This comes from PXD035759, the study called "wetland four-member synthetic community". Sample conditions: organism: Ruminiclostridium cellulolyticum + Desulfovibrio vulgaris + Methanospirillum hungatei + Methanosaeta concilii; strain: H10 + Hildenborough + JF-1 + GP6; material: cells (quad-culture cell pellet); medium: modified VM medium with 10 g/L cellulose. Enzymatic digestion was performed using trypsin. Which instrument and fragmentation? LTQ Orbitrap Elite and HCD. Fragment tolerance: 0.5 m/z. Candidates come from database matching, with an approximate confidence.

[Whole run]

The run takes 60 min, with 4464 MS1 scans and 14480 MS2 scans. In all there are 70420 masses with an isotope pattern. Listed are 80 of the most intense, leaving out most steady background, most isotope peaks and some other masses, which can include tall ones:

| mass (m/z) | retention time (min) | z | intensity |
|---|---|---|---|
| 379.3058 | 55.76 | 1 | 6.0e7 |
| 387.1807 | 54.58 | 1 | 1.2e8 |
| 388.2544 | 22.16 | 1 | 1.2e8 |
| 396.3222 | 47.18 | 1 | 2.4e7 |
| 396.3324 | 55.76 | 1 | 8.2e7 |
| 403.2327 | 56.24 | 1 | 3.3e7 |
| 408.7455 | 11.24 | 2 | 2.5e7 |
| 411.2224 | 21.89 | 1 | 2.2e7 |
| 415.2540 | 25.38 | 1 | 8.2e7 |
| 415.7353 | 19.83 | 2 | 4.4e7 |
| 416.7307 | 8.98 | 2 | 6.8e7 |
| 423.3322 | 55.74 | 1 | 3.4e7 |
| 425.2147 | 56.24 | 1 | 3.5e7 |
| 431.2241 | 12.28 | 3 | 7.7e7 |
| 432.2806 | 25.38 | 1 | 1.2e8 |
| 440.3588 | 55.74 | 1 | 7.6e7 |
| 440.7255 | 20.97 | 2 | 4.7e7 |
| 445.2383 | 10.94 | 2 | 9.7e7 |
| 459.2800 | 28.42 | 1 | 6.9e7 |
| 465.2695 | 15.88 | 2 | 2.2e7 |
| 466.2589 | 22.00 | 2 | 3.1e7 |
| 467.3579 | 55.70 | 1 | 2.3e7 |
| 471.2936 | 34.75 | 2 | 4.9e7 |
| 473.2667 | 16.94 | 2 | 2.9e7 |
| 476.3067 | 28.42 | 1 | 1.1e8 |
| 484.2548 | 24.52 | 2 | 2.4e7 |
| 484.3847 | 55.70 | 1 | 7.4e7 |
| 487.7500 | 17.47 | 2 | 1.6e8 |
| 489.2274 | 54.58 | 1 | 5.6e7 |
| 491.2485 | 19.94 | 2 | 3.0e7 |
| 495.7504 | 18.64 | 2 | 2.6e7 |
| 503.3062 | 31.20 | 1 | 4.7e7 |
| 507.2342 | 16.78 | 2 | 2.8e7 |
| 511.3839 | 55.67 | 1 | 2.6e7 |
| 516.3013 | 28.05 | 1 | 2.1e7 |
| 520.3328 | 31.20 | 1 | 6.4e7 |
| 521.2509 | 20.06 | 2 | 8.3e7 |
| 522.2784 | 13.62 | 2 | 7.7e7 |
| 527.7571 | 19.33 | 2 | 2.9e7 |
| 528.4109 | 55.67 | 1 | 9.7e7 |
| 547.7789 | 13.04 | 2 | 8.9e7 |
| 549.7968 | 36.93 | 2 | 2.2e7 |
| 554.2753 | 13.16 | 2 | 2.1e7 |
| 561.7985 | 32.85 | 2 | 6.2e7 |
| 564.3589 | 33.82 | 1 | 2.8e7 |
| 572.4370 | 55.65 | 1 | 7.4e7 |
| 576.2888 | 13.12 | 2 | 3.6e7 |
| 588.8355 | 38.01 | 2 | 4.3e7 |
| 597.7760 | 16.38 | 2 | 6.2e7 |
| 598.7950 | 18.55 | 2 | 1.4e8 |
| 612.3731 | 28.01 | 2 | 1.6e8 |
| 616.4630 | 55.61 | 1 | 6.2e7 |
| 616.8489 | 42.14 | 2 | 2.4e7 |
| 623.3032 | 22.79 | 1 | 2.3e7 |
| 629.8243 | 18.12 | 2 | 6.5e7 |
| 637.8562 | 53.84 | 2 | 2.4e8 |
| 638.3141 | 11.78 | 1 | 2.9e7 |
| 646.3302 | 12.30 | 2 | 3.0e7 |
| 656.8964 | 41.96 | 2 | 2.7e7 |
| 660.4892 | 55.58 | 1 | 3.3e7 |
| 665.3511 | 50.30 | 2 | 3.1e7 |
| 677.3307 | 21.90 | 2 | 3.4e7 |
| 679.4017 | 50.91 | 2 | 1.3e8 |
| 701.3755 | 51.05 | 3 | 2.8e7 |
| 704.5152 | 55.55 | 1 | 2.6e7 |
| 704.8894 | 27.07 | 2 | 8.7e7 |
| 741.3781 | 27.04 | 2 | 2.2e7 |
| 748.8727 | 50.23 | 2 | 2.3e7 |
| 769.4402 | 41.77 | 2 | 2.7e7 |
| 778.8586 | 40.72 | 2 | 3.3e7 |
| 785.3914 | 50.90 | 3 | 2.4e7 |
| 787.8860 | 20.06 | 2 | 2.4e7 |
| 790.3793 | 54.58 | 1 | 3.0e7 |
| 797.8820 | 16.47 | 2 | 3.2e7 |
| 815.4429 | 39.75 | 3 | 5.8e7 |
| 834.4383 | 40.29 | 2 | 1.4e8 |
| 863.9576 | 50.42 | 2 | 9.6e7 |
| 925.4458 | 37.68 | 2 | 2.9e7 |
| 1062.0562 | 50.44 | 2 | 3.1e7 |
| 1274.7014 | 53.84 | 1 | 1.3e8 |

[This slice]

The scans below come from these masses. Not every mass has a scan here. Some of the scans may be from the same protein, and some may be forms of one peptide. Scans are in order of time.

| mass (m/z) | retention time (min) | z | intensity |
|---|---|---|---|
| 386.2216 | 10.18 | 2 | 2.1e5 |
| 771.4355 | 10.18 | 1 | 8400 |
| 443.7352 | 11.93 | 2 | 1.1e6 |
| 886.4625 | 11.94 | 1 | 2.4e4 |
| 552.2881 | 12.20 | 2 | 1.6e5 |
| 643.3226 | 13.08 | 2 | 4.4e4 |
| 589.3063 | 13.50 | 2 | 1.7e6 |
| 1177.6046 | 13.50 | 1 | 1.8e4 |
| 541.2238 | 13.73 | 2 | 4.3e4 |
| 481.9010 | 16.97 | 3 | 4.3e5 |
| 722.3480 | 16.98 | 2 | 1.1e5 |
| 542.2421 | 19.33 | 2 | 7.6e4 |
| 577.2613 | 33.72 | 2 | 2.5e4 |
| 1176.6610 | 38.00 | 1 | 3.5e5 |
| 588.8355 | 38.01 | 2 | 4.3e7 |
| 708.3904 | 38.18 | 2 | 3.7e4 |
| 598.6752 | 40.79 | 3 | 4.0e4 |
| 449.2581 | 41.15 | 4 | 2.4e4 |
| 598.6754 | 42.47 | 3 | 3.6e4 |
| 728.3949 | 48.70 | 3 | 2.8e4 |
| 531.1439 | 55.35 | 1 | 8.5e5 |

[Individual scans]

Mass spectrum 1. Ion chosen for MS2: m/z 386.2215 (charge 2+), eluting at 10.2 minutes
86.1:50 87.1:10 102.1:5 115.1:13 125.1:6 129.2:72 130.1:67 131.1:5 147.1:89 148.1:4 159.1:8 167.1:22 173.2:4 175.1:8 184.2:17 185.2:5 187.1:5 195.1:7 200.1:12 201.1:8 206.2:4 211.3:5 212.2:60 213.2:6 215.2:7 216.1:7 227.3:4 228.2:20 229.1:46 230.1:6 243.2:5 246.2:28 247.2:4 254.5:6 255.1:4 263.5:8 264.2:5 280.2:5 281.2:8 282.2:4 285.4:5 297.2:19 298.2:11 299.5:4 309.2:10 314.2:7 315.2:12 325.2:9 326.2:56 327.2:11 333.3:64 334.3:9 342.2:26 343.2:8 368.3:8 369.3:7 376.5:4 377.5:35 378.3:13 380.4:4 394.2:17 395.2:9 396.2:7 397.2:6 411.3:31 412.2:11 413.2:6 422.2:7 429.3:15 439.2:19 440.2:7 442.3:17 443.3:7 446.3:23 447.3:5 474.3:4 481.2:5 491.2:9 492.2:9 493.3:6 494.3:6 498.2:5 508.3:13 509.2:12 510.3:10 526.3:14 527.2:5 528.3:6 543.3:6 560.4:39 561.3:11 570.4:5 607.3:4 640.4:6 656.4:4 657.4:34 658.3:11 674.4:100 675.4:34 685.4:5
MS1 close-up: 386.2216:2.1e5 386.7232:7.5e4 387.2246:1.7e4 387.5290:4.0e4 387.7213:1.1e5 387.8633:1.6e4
Assignments: 147.1 [y1] | 246.2 [y2] | 333.3 [y3] | 446.3 [y4] | 560.4 [y5] | 674.4 [y6] | 212.2 [b2] | 326.2 [b3] | 439.2 [b4] | 526.3 [b5] | 129.2 [y1-H2O] | 228.2 [y2-H2O] | 315.2 [y3-H2O] | 429.3 [y4-NH3] | 543.3 [y5-NH3] | 656.4 [y6-H2O] | 195.1 [b2-NH3] | 309.2 [b3-NH3] | 422.2 [b4-NH3] | 508.3 [b5-H2O] | 607.3 [b6-H2O] | 184.2 [a2] | 377.5 [precursor-H2O++] | 86.1 [imm(L/I)] | 440.2 [b4 isotope] | 447.3 [y4 isotope] | 527.2 [b5 isotope] | 561.3 [y5 isotope] | 675.4 [y6 isotope]
Peptide matches:
- PNNISVK, confident
From: Uncharacterized protein (Ccel_0254, B8I561)

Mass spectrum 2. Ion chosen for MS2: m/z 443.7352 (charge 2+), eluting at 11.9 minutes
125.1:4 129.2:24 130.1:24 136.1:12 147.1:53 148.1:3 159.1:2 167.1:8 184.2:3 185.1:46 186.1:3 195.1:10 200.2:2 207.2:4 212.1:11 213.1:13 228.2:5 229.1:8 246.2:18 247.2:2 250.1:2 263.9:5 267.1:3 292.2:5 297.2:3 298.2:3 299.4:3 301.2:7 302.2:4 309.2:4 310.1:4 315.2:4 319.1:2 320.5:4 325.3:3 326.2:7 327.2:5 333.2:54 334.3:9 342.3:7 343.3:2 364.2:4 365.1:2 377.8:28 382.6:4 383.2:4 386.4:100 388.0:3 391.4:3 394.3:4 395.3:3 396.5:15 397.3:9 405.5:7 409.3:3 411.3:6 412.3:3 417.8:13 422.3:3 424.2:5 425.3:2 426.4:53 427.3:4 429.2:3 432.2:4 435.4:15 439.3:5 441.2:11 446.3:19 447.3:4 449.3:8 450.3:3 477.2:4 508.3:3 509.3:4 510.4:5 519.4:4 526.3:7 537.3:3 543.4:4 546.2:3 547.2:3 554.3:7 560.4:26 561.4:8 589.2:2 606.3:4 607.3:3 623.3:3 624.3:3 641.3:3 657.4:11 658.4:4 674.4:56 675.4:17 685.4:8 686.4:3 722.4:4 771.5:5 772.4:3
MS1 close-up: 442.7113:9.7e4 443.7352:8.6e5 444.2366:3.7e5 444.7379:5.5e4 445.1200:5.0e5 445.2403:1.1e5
Compared with scan 1, this peptide measures about 115.03 Da heavier. Shared peaks include scan 1's y1, y2, y3, y4, y5 and y6. Moved by the same mass: that scan's b3 to 441.2 (b4 here), b4 to 554.3 (b5 here), b5 to 641.3 (b6 here).
Assignments: 147.1 [y1] | 246.2 [y2] | 333.2 [y3] | 446.3 [y4] | 560.4 [y5] | 674.4 [y6] | 771.5 [y7] | 386.4 [y7++] | 213.1 [b2] | 441.2 [b4] | 554.3 [b5] | 641.3 [b6] | 129.2 [y1-H2O] | 130.1 [y1-NH3] | 228.2 [y2-H2O] | 315.2 [y3-H2O] | 543.4 [y5-NH3] | 657.4 [y6-NH3] | 195.1 [b2-H2O] | 309.2 [b3-H2O] | 310.1 [b3-NH3] | 424.2 [b4-NH3] | 537.3 [b5-NH3] | 623.3 [b6-H2O] | 722.4 [b7-H2O] | 185.1 [a2] | 447.3 [y4 isotope] | 561.4 [y5 isotope] | 658.4 [y6-NH3 isotope] | 675.4 [y6 isotope]
Peptide matches:
- DPNNISVK, confident
From: Uncharacterized protein (Ccel_0254, B8I561)

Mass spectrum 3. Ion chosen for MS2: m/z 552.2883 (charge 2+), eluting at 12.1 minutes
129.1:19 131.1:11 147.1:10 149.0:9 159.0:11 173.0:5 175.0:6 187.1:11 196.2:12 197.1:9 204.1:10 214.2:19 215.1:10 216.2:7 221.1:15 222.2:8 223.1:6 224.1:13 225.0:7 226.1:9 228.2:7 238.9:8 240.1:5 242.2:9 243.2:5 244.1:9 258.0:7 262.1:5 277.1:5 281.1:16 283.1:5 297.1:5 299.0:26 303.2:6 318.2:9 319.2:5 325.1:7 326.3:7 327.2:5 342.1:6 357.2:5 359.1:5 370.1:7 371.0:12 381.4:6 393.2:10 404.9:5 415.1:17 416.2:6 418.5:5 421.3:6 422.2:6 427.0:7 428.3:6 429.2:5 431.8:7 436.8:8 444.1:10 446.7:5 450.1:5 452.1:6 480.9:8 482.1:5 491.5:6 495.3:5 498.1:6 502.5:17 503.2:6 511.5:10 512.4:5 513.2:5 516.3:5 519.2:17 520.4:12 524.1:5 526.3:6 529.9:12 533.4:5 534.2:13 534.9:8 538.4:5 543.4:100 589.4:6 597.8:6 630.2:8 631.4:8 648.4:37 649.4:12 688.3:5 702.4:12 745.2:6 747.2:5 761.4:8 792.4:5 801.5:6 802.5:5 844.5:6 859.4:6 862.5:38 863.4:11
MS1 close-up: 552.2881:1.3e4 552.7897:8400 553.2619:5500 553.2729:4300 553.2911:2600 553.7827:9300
Assignments: 147.1 [y1] | 204.1 [y2] | 318.2 [y3] | 519.2 [y5] | 648.4 [y6] | 761.4 [y7] | 862.5 [y8] | 242.2 [b2] | 129.1 [y1-H2O] | 187.1 [y2-NH3] | 844.5 [y8-H2O] | 224.1 [b2-H2O] | 326.3 [b3-NH3] | 214.2 [a2] | 428.3 [a4] | 543.4 [precursor-H2O++] | 649.4 [y6 isotope] | 863.4 [y8 isotope]
Peptide matches:
- QITIENSNGK, confident
From: Uncharacterized protein (Ccel_0254, B8I561)

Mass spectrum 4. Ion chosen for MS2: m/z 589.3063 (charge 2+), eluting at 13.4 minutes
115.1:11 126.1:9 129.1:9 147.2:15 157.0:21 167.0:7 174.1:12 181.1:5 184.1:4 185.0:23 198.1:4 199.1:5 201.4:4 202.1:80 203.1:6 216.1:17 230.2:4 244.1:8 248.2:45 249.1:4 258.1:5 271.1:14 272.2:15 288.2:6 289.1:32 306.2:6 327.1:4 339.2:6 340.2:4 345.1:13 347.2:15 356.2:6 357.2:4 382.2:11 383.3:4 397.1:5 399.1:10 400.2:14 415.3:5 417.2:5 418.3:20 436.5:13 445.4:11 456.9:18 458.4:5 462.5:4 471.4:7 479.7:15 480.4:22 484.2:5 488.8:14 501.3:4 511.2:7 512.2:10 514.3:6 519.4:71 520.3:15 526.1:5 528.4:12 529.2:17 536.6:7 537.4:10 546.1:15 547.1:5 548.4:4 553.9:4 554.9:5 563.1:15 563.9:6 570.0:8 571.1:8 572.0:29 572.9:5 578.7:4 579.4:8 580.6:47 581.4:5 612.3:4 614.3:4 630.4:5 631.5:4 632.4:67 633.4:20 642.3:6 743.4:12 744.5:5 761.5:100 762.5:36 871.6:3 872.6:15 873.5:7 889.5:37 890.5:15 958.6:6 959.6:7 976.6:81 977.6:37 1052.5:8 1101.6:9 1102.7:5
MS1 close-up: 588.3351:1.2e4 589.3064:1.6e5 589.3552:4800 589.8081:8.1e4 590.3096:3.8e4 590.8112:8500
Assignments: 147.2 [y1] | 248.2 [y2] | 347.2 [y3] | 418.3 [y4] | 519.4 [y5] | 632.4 [y6] | 761.5 [y7] | 889.5 [y8] | 445.4 [y8++] | 976.6 [y9] | 488.8 [y9++] | 202.1 [b2] | 289.1 [b3] | 417.2 [b4] | 546.1 [b5] | 129.1 [y1-H2O] | 230.2 [y2-H2O] | 501.3 [y5-H2O] | 614.3 [y6-H2O] | 871.6 [y8-H2O] | 958.6 [y9-H2O] | 959.6 [y9-NH3] | 184.1 [b2-H2O] | 185.0 [b2-NH3] | 271.1 [b3-H2O] | 272.2 [b3-NH3] | 399.1 [b4-H2O] | 400.2 [b4-NH3] | 529.2 [b5-NH3] | 642.3 [b6-NH3] | 174.1 [a2] | 743.4 [y7-H2O or b7-NH3] | 580.6 [precursor-H2O++] | 520.3 [y5 isotope] | 547.1 [b5 isotope] | 633.4 [y6 isotope] | 762.5 [y7 isotope] | 890.5 [y8 isotope] | 977.6 [y9 isotope]
Peptide matches:
- SNSQEITAVTK, confident
From: Uncharacterized protein (Ccel_0254, B8I561)

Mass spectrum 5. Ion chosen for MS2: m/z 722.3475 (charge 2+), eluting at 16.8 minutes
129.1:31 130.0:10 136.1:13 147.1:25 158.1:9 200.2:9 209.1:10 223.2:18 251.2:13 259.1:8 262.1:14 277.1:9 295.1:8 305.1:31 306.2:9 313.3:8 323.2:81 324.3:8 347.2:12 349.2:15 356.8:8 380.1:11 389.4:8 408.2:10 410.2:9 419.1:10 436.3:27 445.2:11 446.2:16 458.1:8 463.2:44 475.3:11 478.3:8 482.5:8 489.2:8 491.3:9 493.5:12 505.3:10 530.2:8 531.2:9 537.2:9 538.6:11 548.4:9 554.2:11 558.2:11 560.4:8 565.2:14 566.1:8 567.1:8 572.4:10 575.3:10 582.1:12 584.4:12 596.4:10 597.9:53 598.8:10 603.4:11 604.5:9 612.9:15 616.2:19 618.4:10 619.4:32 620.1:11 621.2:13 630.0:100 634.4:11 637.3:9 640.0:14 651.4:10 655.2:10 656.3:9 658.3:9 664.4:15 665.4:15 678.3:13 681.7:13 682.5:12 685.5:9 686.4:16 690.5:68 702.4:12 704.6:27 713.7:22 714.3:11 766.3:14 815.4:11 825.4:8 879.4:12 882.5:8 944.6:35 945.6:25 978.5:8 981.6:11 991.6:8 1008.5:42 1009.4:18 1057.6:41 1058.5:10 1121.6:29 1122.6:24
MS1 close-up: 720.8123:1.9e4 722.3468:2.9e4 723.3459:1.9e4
Assignments: 147.1 [y1] | 262.1 [y2] | 349.2 [y3] | 463.2 [y4] | 619.4 [y6] | 766.3 [y7] | 879.4 [y8] | 1008.5 [y9] | 1121.6 [y10] | 630.0 [y11++] | 323.2 [b3] | 436.3 [b4] | 565.2 [b5] | 678.3 [b6] | 825.4 [b7] | 882.5 [b8] | 981.6 [b9] | 129.1 [y1-H2O] | 445.2 [y4-H2O] | 446.2 [y4-NH3] | 305.1 [b3-H2O] | 158.1 [a2] | 295.1 [a3] | 1009.4 [y9 isotope] | 1122.6 [y10 isotope]
Peptide matches:
- NAHIELM[+15.9949]GVNSDK, confident
From: Uncharacterized protein (Ccel_0254, B8I561)

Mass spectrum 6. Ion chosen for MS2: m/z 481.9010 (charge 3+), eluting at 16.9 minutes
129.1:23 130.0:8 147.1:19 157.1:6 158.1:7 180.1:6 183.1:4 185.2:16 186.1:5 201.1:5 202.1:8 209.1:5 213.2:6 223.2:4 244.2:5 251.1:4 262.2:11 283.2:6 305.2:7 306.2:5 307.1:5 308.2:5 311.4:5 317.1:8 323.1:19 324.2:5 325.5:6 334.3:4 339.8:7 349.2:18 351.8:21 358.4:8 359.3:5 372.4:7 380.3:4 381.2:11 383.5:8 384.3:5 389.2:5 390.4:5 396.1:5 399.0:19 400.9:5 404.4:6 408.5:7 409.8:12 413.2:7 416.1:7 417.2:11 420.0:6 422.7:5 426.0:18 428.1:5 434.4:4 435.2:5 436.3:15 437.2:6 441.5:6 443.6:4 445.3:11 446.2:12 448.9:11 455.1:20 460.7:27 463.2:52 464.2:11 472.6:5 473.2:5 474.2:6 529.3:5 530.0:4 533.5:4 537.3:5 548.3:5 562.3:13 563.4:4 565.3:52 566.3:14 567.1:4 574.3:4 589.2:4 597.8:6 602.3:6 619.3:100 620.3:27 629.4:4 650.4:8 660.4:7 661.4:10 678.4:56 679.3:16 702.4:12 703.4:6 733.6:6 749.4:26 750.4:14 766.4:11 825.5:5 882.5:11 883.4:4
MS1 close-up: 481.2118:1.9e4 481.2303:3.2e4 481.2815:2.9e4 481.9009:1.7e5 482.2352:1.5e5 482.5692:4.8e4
Same neutral mass as scan 5, at another charge and at about the same time. The peaks in common include scan 5's b7, b8, y1, y2, y3, y4, y6 and y7.
Assignments: 147.1 [y1] | 262.2 [y2] | 349.2 [y3] | 463.2 [y4] | 562.3 [y5] | 619.3 [y6] | 766.4 [y7] | 323.1 [b3] | 436.3 [b4] | 565.3 [b5] | 678.4 [b6] | 825.5 [b7] | 882.5 [b8] | 129.1 [y1-H2O] | 244.2 [y2-H2O] | 445.3 [y4-H2O] | 446.2 [y4-NH3] | 305.2 [b3-H2O] | 661.4 [b6-NH3] | 437.2 [b4 isotope] | 464.2 [y4 isotope] | 563.4 [y5 isotope] | 566.3 [b5 isotope] | 620.3 [y6 isotope] | 679.3 [b6 isotope] | 883.4 [b8 isotope]
Peptide matches:
- NAHIELM[+15.9949]GVNSDK, confident
From: Uncharacterized protein (Ccel_0254, B8I561)

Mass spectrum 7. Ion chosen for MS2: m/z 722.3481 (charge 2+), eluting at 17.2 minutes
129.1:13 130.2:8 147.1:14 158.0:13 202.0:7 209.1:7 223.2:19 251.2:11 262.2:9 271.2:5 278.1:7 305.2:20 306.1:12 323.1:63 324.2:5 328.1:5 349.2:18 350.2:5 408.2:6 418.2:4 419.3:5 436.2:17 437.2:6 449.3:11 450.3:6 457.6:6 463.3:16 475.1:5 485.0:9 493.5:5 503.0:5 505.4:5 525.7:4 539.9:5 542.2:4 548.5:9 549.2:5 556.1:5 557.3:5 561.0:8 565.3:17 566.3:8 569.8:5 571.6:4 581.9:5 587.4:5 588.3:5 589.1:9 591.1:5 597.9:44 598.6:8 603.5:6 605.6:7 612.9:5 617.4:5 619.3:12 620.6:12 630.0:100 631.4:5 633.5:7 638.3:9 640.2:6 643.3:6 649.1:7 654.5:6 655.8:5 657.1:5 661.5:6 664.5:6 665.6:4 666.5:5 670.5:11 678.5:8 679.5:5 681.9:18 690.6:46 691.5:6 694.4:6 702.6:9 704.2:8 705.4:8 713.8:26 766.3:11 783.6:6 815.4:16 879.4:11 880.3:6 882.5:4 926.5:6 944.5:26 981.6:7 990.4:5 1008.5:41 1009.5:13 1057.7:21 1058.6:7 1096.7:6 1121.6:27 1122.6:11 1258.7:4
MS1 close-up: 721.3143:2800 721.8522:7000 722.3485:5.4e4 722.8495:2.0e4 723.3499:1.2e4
Same neutral mass as scan 6, at another charge and at about the same time. Shared peaks include that scan's b6, b8, y1, y2, y3, y4, y6 and y7.
Assignments: 147.1 [y1] | 262.2 [y2] | 349.2 [y3] | 463.3 [y4] | 619.3 [y6] | 766.3 [y7] | 879.4 [y8] | 1008.5 [y9] | 1121.6 [y10] | 1258.7 [y11] | 630.0 [y11++] | 323.1 [b3] | 436.2 [b4] | 565.3 [b5] | 678.5 [b6] | 882.5 [b8] | 981.6 [b9] | 548.5 [b10++] | 129.1 [y1-H2O] | 990.4 [y9-H2O] | 305.2 [b3-H2O] | 418.2 [b4-H2O] | 419.3 [b4-NH3] | 158.0 [a2] | 408.2 [a4] | 350.2 [y3 isotope] | 437.2 [b4 isotope] | 566.3 [b5 isotope] | 880.3 [y8 isotope] | 1009.5 [y9 isotope] | 1122.6 [y10 isotope]
Peptide matches:
- NAHIELM[+15.9949]GVNSDK, confident
From: Uncharacterized protein (Ccel_0254, B8I561)

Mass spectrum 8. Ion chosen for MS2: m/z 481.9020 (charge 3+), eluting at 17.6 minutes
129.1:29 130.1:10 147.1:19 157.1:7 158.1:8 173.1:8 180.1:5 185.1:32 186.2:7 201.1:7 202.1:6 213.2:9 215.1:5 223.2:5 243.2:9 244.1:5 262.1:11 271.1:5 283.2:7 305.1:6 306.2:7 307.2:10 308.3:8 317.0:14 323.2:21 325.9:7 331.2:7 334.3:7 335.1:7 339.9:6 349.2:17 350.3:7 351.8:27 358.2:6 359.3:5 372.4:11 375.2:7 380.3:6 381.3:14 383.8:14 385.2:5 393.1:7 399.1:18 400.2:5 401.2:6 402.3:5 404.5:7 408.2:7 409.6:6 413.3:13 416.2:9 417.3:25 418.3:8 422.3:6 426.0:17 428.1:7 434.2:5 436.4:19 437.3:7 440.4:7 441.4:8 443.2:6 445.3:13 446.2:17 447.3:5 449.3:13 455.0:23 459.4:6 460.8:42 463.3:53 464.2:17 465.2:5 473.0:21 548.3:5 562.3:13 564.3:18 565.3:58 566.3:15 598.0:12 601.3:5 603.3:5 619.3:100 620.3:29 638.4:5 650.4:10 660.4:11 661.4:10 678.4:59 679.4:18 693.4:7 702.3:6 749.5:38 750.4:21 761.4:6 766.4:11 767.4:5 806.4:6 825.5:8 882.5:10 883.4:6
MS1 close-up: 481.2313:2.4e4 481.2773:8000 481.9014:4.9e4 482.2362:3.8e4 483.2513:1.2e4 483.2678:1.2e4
The same neutral mass as scan 7, in a different charge state and at about the same time. Recurring here: that scan's b6, b8, y1, y2, y3, y4, y6 and y7.
Assignments: 147.1 [y1] | 262.1 [y2] | 349.2 [y3] | 463.3 [y4] | 562.3 [y5] | 619.3 [y6] | 766.4 [y7] | 383.8 [y7++] | 323.2 [b3] | 436.4 [b4] | 565.3 [b5] | 678.4 [b6] | 825.5 [b7] | 413.3 [b7++] | 882.5 [b8] | 129.1 [y1-H2O] | 446.2 [y4-NH3] | 306.2 [b3-NH3] | 660.4 [b6-H2O] | 158.1 [a2] | 437.3 [b4 isotope] | 447.3 [y4-NH3 isotope] | 464.2 [y4 isotope] | 566.3 [b5 isotope] | 620.3 [y6 isotope] | 679.4 [b6 isotope] | 767.4 [y7 isotope] | 883.4 [b8 isotope]
Peptide matches:
- NAHIELM[+15.9949]GVNSDK, confident
From: Uncharacterized protein (Ccel_0254, B8I561)

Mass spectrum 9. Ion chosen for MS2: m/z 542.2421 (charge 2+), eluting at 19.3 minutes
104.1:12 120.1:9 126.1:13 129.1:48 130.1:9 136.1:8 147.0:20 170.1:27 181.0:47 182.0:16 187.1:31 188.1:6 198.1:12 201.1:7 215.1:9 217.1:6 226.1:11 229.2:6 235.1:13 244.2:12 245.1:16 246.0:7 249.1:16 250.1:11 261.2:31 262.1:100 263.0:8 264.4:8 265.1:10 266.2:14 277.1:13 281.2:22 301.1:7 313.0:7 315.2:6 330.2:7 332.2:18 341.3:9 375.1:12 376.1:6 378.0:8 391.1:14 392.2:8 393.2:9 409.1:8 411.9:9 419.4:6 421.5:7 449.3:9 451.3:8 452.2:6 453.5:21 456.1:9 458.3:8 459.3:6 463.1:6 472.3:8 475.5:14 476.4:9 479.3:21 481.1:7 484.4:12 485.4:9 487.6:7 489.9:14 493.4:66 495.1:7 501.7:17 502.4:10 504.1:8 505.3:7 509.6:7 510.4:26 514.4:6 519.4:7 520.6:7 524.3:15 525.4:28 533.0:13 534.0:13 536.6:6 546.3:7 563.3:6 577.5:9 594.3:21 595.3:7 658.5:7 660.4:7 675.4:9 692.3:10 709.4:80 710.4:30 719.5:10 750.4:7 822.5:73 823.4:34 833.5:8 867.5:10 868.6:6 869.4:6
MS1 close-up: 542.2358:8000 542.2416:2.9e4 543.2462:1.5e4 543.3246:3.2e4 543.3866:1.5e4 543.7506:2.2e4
Assignments: 147.0 [y1] | 261.2 [y2] | 332.2 [y3] | 479.3 [y4] | 594.3 [y5] | 709.4 [y6] | 822.5 [y7] | 411.9 [y7++] | 262.1 [b2] | 375.1 [b3] | 129.1 [y1-H2O] | 315.2 [y3-NH3] | 692.3 [y6-NH3] | 245.1 [b2-NH3] | 120.1 [imm(F)] | 595.3 [y5 isotope] | 710.4 [y6 isotope]
Peptide matches:
- NM[+15.9949]IDDFANK, confident
From: Uncharacterized protein (Ccel_0254, B8I561)

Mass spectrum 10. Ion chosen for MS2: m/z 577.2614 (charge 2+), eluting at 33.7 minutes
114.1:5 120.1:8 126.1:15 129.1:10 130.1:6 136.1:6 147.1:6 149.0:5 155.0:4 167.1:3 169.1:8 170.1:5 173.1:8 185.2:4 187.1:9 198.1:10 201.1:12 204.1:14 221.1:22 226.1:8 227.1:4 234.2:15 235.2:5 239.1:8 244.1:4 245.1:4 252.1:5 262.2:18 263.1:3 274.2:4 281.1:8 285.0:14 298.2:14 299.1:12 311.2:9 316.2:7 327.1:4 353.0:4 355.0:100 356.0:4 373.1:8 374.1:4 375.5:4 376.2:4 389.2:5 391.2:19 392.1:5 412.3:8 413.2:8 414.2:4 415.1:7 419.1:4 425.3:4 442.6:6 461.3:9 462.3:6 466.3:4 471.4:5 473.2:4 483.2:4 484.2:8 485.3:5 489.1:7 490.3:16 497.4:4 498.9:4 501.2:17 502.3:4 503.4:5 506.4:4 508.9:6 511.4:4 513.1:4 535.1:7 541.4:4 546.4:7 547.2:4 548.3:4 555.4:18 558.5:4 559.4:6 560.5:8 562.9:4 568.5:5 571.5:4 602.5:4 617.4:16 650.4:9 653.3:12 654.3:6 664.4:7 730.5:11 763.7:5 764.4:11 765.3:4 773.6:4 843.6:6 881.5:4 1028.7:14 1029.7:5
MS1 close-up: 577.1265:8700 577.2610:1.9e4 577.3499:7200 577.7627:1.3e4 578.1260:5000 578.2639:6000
Assignments: 204.1 [y2] | 501.2 [y5] | 664.4 [y6] | 262.2 [b2] | 391.2 [b3] | 490.3 [b4] | 653.3 [b5] | 187.1 [y2-NH3] | 483.2 [y5-H2O] | 484.2 [y5-NH3] | 244.1 [b2-H2O] | 245.1 [b2-NH3] | 473.2 [b4-NH3] | 234.2 [a2] | 120.1 [imm(F)] | 136.1 [imm(Y)] | 392.1 [b3 isotope] | 502.3 [y5 isotope] | 654.3 [b5 isotope]
Peptide matches:
- NFEVYPAENA, confident
From: Uncharacterized protein (Ccel_0254, B8I561)

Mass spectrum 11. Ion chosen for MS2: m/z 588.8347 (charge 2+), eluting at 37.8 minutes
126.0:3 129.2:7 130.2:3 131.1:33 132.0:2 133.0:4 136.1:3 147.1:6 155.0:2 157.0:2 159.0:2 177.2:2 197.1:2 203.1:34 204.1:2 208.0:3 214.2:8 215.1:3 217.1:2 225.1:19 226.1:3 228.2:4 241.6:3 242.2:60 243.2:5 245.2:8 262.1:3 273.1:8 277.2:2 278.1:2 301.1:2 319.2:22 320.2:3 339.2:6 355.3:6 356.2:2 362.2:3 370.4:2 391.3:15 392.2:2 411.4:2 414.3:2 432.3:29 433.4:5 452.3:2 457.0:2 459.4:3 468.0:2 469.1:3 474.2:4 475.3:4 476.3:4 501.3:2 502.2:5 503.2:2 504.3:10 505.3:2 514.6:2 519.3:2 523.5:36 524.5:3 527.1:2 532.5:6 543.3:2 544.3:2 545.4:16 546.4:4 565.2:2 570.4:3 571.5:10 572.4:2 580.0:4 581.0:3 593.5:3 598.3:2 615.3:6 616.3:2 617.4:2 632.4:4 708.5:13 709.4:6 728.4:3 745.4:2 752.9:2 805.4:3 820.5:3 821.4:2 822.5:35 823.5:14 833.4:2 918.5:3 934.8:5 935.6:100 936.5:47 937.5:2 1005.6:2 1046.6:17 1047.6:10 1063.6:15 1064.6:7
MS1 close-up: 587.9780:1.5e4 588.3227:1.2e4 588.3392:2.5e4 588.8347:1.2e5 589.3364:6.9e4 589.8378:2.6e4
Assignments: 147.1 [y1] | 319.2 [y3] | 432.3 [y4] | 545.4 [y5] | 708.5 [y6] | 822.5 [y7] | 935.6 [y8] | 1063.6 [y9] | 242.2 [b2] | 355.3 [b3] | 632.4 [b5] | 745.4 [b6] | 129.2 [y1-H2O] | 245.2 [y2-NH3] | 805.4 [y7-NH3] | 918.5 [y8-NH3] | 1046.6 [y9-NH3] | 523.5 [y9-H2O++] | 225.1 [b2-NH3] | 452.3 [b4-NH3] | 615.3 [b5-NH3] | 728.4 [b6-NH3] | 214.2 [a2] | 136.1 [imm(Y)] | 356.2 [b3 isotope] | 433.4 [y4 isotope] | 546.4 [y5 isotope] | 616.3 [b5-NH3 isotope] | 709.4 [y6 isotope] | 823.5 [y7 isotope] | 936.5 [y8 isotope] | 1047.6 [y9-NH3 isotope] | 1064.6 [y9 isotope]
Peptide matches:
- IQLNYIIGDK, confident
From: Uncharacterized protein (Ccel_0254, B8I561)

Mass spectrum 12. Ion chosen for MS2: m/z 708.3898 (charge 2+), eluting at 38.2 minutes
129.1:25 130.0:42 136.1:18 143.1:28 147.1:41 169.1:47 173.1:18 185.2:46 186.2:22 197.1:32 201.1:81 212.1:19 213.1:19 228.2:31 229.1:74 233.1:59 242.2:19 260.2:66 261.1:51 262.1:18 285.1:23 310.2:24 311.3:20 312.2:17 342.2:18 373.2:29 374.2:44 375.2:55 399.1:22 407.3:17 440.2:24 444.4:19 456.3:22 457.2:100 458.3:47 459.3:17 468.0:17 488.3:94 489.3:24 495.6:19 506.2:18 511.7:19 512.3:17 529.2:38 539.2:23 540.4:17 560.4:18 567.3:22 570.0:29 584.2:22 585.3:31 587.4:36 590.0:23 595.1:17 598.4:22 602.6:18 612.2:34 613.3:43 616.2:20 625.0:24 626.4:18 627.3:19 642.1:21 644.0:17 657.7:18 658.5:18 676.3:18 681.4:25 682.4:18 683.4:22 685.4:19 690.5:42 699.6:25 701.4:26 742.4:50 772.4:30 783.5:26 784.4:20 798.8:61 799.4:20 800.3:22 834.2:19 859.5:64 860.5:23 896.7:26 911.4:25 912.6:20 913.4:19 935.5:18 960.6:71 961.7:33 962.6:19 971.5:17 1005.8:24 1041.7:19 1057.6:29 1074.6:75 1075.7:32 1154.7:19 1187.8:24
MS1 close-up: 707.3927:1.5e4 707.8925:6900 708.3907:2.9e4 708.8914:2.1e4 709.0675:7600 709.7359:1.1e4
Assignments: 147.1 [y1] | 260.2 [y2] | 375.2 [y3] | 488.3 [y4] | 587.4 [y5] | 658.5 [y6] | 772.4 [y7] | 859.5 [y8] | 960.6 [y9] | 1074.6 [y10] | 1187.8 [y11] | 229.1 [b2] | 342.2 [b3] | 456.3 [b4] | 1041.7 [b10] | 129.1 [y1-H2O] | 242.2 [y2-H2O] | 1057.6 [y10-NH3] | 539.2 [b5-H2O] | 626.4 [b6-H2O] | 627.3 [b6-NH3] | 201.1 [a2] | 699.6 [precursor-H2O++] | 489.3 [y4 isotope] | 860.5 [y8 isotope] | 961.7 [y9 isotope] | 1075.7 [y10 isotope]
Peptide matches:
- IDINTSNAVIDIK, confident
From: Uncharacterized protein (Ccel_0254, B8I561)

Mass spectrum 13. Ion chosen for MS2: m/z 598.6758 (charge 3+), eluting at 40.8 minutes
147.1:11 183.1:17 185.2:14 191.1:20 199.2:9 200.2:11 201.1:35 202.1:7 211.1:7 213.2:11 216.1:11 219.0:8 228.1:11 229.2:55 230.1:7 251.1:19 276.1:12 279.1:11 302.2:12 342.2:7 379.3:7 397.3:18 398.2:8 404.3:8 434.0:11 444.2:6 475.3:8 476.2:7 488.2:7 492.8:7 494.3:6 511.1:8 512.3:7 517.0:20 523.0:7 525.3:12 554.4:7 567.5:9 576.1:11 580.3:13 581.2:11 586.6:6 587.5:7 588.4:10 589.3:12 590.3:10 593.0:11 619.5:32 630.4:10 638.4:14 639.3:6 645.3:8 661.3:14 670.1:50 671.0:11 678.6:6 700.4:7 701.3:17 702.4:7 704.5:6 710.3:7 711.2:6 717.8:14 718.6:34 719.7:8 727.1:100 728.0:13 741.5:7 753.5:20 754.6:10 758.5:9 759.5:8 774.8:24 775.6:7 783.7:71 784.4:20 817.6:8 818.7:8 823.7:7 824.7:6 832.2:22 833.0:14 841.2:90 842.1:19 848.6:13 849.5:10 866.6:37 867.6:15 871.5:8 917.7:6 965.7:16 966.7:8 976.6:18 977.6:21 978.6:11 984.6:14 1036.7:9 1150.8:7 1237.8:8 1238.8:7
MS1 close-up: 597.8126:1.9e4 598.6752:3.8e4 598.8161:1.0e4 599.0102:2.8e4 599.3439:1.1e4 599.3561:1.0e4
Compared with scan 12, the neutral mass is about 378.24 Da heavier. Recurring here: that scan's b2, b3 and y1. Moved by the same mass: scan 12's y2 to 638.4 (y5 here), y3 to 753.5 (y6 here), y4 to 866.6 (y7 here), y5 to 965.7 (y8 here), y6 to 1036.7 (y9 here).
Assignments: 147.1 [y1] | 397.3 [y3] | 199.2 [y3++] | 525.3 [y4] | 638.4 [y5] | 753.5 [y6] | 866.6 [y7] | 434.0 [y7++] | 965.7 [y8] | 1036.7 [y9] | 1150.8 [y10] | 576.1 [y10++] | 1237.8 [y11] | 619.5 [y11++] | 670.1 [y12++] | 727.1 [y13++] | 783.7 [y14++] | 841.2 [y15++] | 229.2 [b2] | 342.2 [b3] | 758.5 [b7] | 379.3 [y3-H2O] | 848.6 [y7-H2O] | 832.2 [y15-H2O++] | 211.1 [b2-H2O] | 201.1 [a2] | 593.0 [precursor-H2O+++] | 639.3 [y5 isotope] | 754.6 [y6 isotope] | 867.6 [y7 isotope] | 966.7 [y8 isotope] | 1238.8 [y11 isotope]
Peptide matches:
- IDINTSNAVIDIKHIK, confident
From: Uncharacterized protein (Ccel_0254, B8I561)

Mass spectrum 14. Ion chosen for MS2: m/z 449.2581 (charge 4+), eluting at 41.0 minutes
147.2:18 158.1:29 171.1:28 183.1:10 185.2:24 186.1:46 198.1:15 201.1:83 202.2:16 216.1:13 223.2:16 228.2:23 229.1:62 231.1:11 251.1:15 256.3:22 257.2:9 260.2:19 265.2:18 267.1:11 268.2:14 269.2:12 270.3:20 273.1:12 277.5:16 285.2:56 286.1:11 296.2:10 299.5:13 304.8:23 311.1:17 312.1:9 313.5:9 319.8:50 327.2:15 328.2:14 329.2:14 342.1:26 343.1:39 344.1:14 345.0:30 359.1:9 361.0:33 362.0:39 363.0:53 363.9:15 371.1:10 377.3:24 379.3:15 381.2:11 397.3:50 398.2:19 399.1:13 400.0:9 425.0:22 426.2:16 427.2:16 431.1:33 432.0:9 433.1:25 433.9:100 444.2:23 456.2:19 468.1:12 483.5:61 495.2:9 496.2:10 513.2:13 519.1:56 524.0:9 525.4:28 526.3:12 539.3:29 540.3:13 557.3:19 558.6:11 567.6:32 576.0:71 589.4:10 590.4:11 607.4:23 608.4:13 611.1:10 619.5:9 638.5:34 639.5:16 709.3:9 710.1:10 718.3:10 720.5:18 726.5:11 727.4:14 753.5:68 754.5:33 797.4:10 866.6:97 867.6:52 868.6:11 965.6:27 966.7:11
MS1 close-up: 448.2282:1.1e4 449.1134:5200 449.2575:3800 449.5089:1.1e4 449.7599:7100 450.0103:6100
Same neutral mass as scan 13, in a different charge state and at about the same time. The peaks in common include scan 13's y4, y5, y6, y7, y7++, y8, y10++ and y11++.
Assignments: 147.2 [y1] | 260.2 [y2] | 397.3 [y3] | 525.4 [y4] | 638.5 [y5] | 319.8 [y5++] | 753.5 [y6] | 866.6 [y7] | 433.9 [y7++] | 965.6 [y8] | 483.5 [y8++] | 519.1 [y9++] | 576.0 [y10++] | 619.5 [y11++] | 229.1 [b2] | 342.1 [b3] | 456.2 [b4] | 557.3 [b5] | 379.3 [y3-H2O] | 539.3 [b5-H2O] | 201.1 [a2] | 398.2 [y3 isotope] | 526.3 [y4 isotope] | 639.5 [y5 isotope] | 754.5 [y6 isotope] | 867.6 [y7 isotope] | 966.7 [y8 isotope]
Peptide matches:
- IDINTSNAVIDIKHIK, confident
From: Uncharacterized protein (Ccel_0254, B8I561)

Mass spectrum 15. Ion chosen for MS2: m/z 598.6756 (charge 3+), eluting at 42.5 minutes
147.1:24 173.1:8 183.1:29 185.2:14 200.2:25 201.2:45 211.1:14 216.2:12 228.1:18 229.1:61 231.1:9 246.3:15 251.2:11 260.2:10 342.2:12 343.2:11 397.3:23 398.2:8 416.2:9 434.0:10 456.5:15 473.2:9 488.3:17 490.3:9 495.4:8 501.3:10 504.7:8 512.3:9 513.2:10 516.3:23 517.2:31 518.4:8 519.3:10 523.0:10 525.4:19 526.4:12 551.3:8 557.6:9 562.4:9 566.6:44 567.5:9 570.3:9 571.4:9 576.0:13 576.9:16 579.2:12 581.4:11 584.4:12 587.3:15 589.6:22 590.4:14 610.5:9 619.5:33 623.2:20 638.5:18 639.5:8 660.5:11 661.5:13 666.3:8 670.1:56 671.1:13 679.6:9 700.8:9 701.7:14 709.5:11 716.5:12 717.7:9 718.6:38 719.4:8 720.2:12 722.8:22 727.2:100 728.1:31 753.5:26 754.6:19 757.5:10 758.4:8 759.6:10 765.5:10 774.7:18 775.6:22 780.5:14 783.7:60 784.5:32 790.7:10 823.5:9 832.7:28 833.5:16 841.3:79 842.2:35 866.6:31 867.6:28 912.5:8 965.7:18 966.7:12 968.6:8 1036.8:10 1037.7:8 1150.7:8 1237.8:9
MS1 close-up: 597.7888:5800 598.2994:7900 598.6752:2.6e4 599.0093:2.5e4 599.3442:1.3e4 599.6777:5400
The same precursor as scan 13, but 2 min later. Recurring here: that scan's y10, y10++, y11, y11++, y12++, y13++, y14++ and y15++.
Assignments: 147.1 [y1] | 260.2 [y2] | 397.3 [y3] | 525.4 [y4] | 638.5 [y5] | 753.5 [y6] | 866.6 [y7] | 434.0 [y7++] | 965.7 [y8] | 1036.8 [y9] | 519.3 [y9++] | 1150.7 [y10] | 576.0 [y10++] | 1237.8 [y11] | 619.5 [y11++] | 670.1 [y12++] | 727.2 [y13++] | 783.7 [y14++] | 841.3 [y15++] | 229.1 [b2] | 342.2 [b3] | 211.1 [b2-H2O] | 201.2 [a2] | 398.2 [y3 isotope] | 639.5 [y5 isotope] | 966.7 [y8 isotope] | 1037.7 [y9 isotope]
Peptide matches:
- IDINTSNAVIDIKHIK, confident
From: Uncharacterized protein (Ccel_0254, B8I561)

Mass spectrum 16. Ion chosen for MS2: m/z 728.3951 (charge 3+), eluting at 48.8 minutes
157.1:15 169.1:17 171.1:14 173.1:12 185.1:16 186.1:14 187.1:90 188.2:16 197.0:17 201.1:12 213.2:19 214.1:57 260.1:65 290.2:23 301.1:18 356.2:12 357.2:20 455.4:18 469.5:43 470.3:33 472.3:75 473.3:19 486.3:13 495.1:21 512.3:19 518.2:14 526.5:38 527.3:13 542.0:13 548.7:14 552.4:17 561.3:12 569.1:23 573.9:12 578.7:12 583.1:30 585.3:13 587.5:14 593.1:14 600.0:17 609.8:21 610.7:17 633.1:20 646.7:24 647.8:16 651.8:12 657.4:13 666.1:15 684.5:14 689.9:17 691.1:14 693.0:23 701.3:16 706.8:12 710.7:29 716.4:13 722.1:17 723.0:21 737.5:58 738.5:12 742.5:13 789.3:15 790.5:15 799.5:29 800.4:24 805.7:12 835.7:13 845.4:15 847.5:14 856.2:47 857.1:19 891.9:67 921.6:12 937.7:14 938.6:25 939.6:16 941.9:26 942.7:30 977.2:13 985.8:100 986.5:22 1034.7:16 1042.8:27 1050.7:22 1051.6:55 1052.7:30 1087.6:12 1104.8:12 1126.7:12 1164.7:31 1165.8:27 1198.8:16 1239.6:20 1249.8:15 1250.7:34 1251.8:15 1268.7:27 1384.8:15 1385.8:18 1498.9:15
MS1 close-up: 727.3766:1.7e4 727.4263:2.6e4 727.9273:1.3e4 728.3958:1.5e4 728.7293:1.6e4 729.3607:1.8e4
Assignments: 260.1 [y2] | 472.3 [y4] | 585.3 [y5] | 845.4 [y7] | 1198.8 [y10] | 600.0 [y10++] | 1384.8 [y12] | 693.0 [y12++] | 742.5 [y13++] | 856.2 [y15++] | 891.9 [y16++] | 941.9 [y17++] | 985.8 [y18++] | 1042.8 [y19++] | 214.1 [b2] | 301.1 [b3] | 357.2 [y3-H2O] | 455.4 [y4-NH3 or b5-H2O] | 799.5 [b8 or y14++]
Peptide matches:
- VNSTALNVSVSHEIFIPDIK, confident
From: Uncharacterized protein (Ccel_0254, B8I561)

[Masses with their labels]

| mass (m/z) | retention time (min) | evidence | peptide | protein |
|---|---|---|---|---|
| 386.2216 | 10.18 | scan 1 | PNNISVK | Uncharacterized protein (B8I561) |
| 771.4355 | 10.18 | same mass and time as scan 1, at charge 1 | PNNISVK | Uncharacterized protein (B8I561) |
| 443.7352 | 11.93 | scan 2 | DPNNISVK | Uncharacterized protein (B8I561) |
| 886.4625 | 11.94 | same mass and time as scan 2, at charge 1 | DPNNISVK | Uncharacterized protein (B8I561) |
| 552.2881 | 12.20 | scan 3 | QITIENSNGK | Uncharacterized protein (B8I561) |
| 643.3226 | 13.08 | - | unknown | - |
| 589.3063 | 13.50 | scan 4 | SNSQEITAVTK | Uncharacterized protein (B8I561) |
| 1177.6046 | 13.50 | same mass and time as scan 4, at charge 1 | SNSQEITAVTK | Uncharacterized protein (B8I561) |
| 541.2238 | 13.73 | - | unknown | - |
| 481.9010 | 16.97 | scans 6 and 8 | NAHIELM[+15.9949]GVNSDK | Uncharacterized protein (B8I561) |
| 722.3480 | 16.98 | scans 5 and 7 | NAHIELM[+15.9949]GVNSDK | Uncharacterized protein (B8I561) |
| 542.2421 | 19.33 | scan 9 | NM[+15.9949]IDDFANK | Uncharacterized protein (B8I561) |
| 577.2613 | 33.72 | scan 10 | NFEVYPAENA | Uncharacterized protein (B8I561) |
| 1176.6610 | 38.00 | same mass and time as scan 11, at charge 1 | IQLNYIIGDK | Uncharacterized protein (B8I561) |
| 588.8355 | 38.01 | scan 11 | IQLNYIIGDK | Uncharacterized protein (B8I561) |
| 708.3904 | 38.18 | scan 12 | IDINTSNAVIDIK | Uncharacterized protein (B8I561) |
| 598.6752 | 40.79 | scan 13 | IDINTSNAVIDIKHIK | Uncharacterized protein (B8I561) |
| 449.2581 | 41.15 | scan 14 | IDINTSNAVIDIKHIK | Uncharacterized protein (B8I561) |
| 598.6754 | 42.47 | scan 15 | IDINTSNAVIDIKHIK | Uncharacterized protein (B8I561) |
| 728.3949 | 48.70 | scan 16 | VNSTALNVSVSHEIFIPDIK | Uncharacterized protein (B8I561) |
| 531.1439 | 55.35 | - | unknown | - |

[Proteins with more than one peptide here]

- Scans 1, 2, 3, 4, 5, 6, 7, 8, 9, 10, 11, 12, 13, 14, 15 and 16: 11 peptides of Uncharacterized protein (Ccel_0254, B8I561). These scans cover residues 81-89, 133-142, 185-212, 215-224, 230-253 and 263-288 of its 400 residues.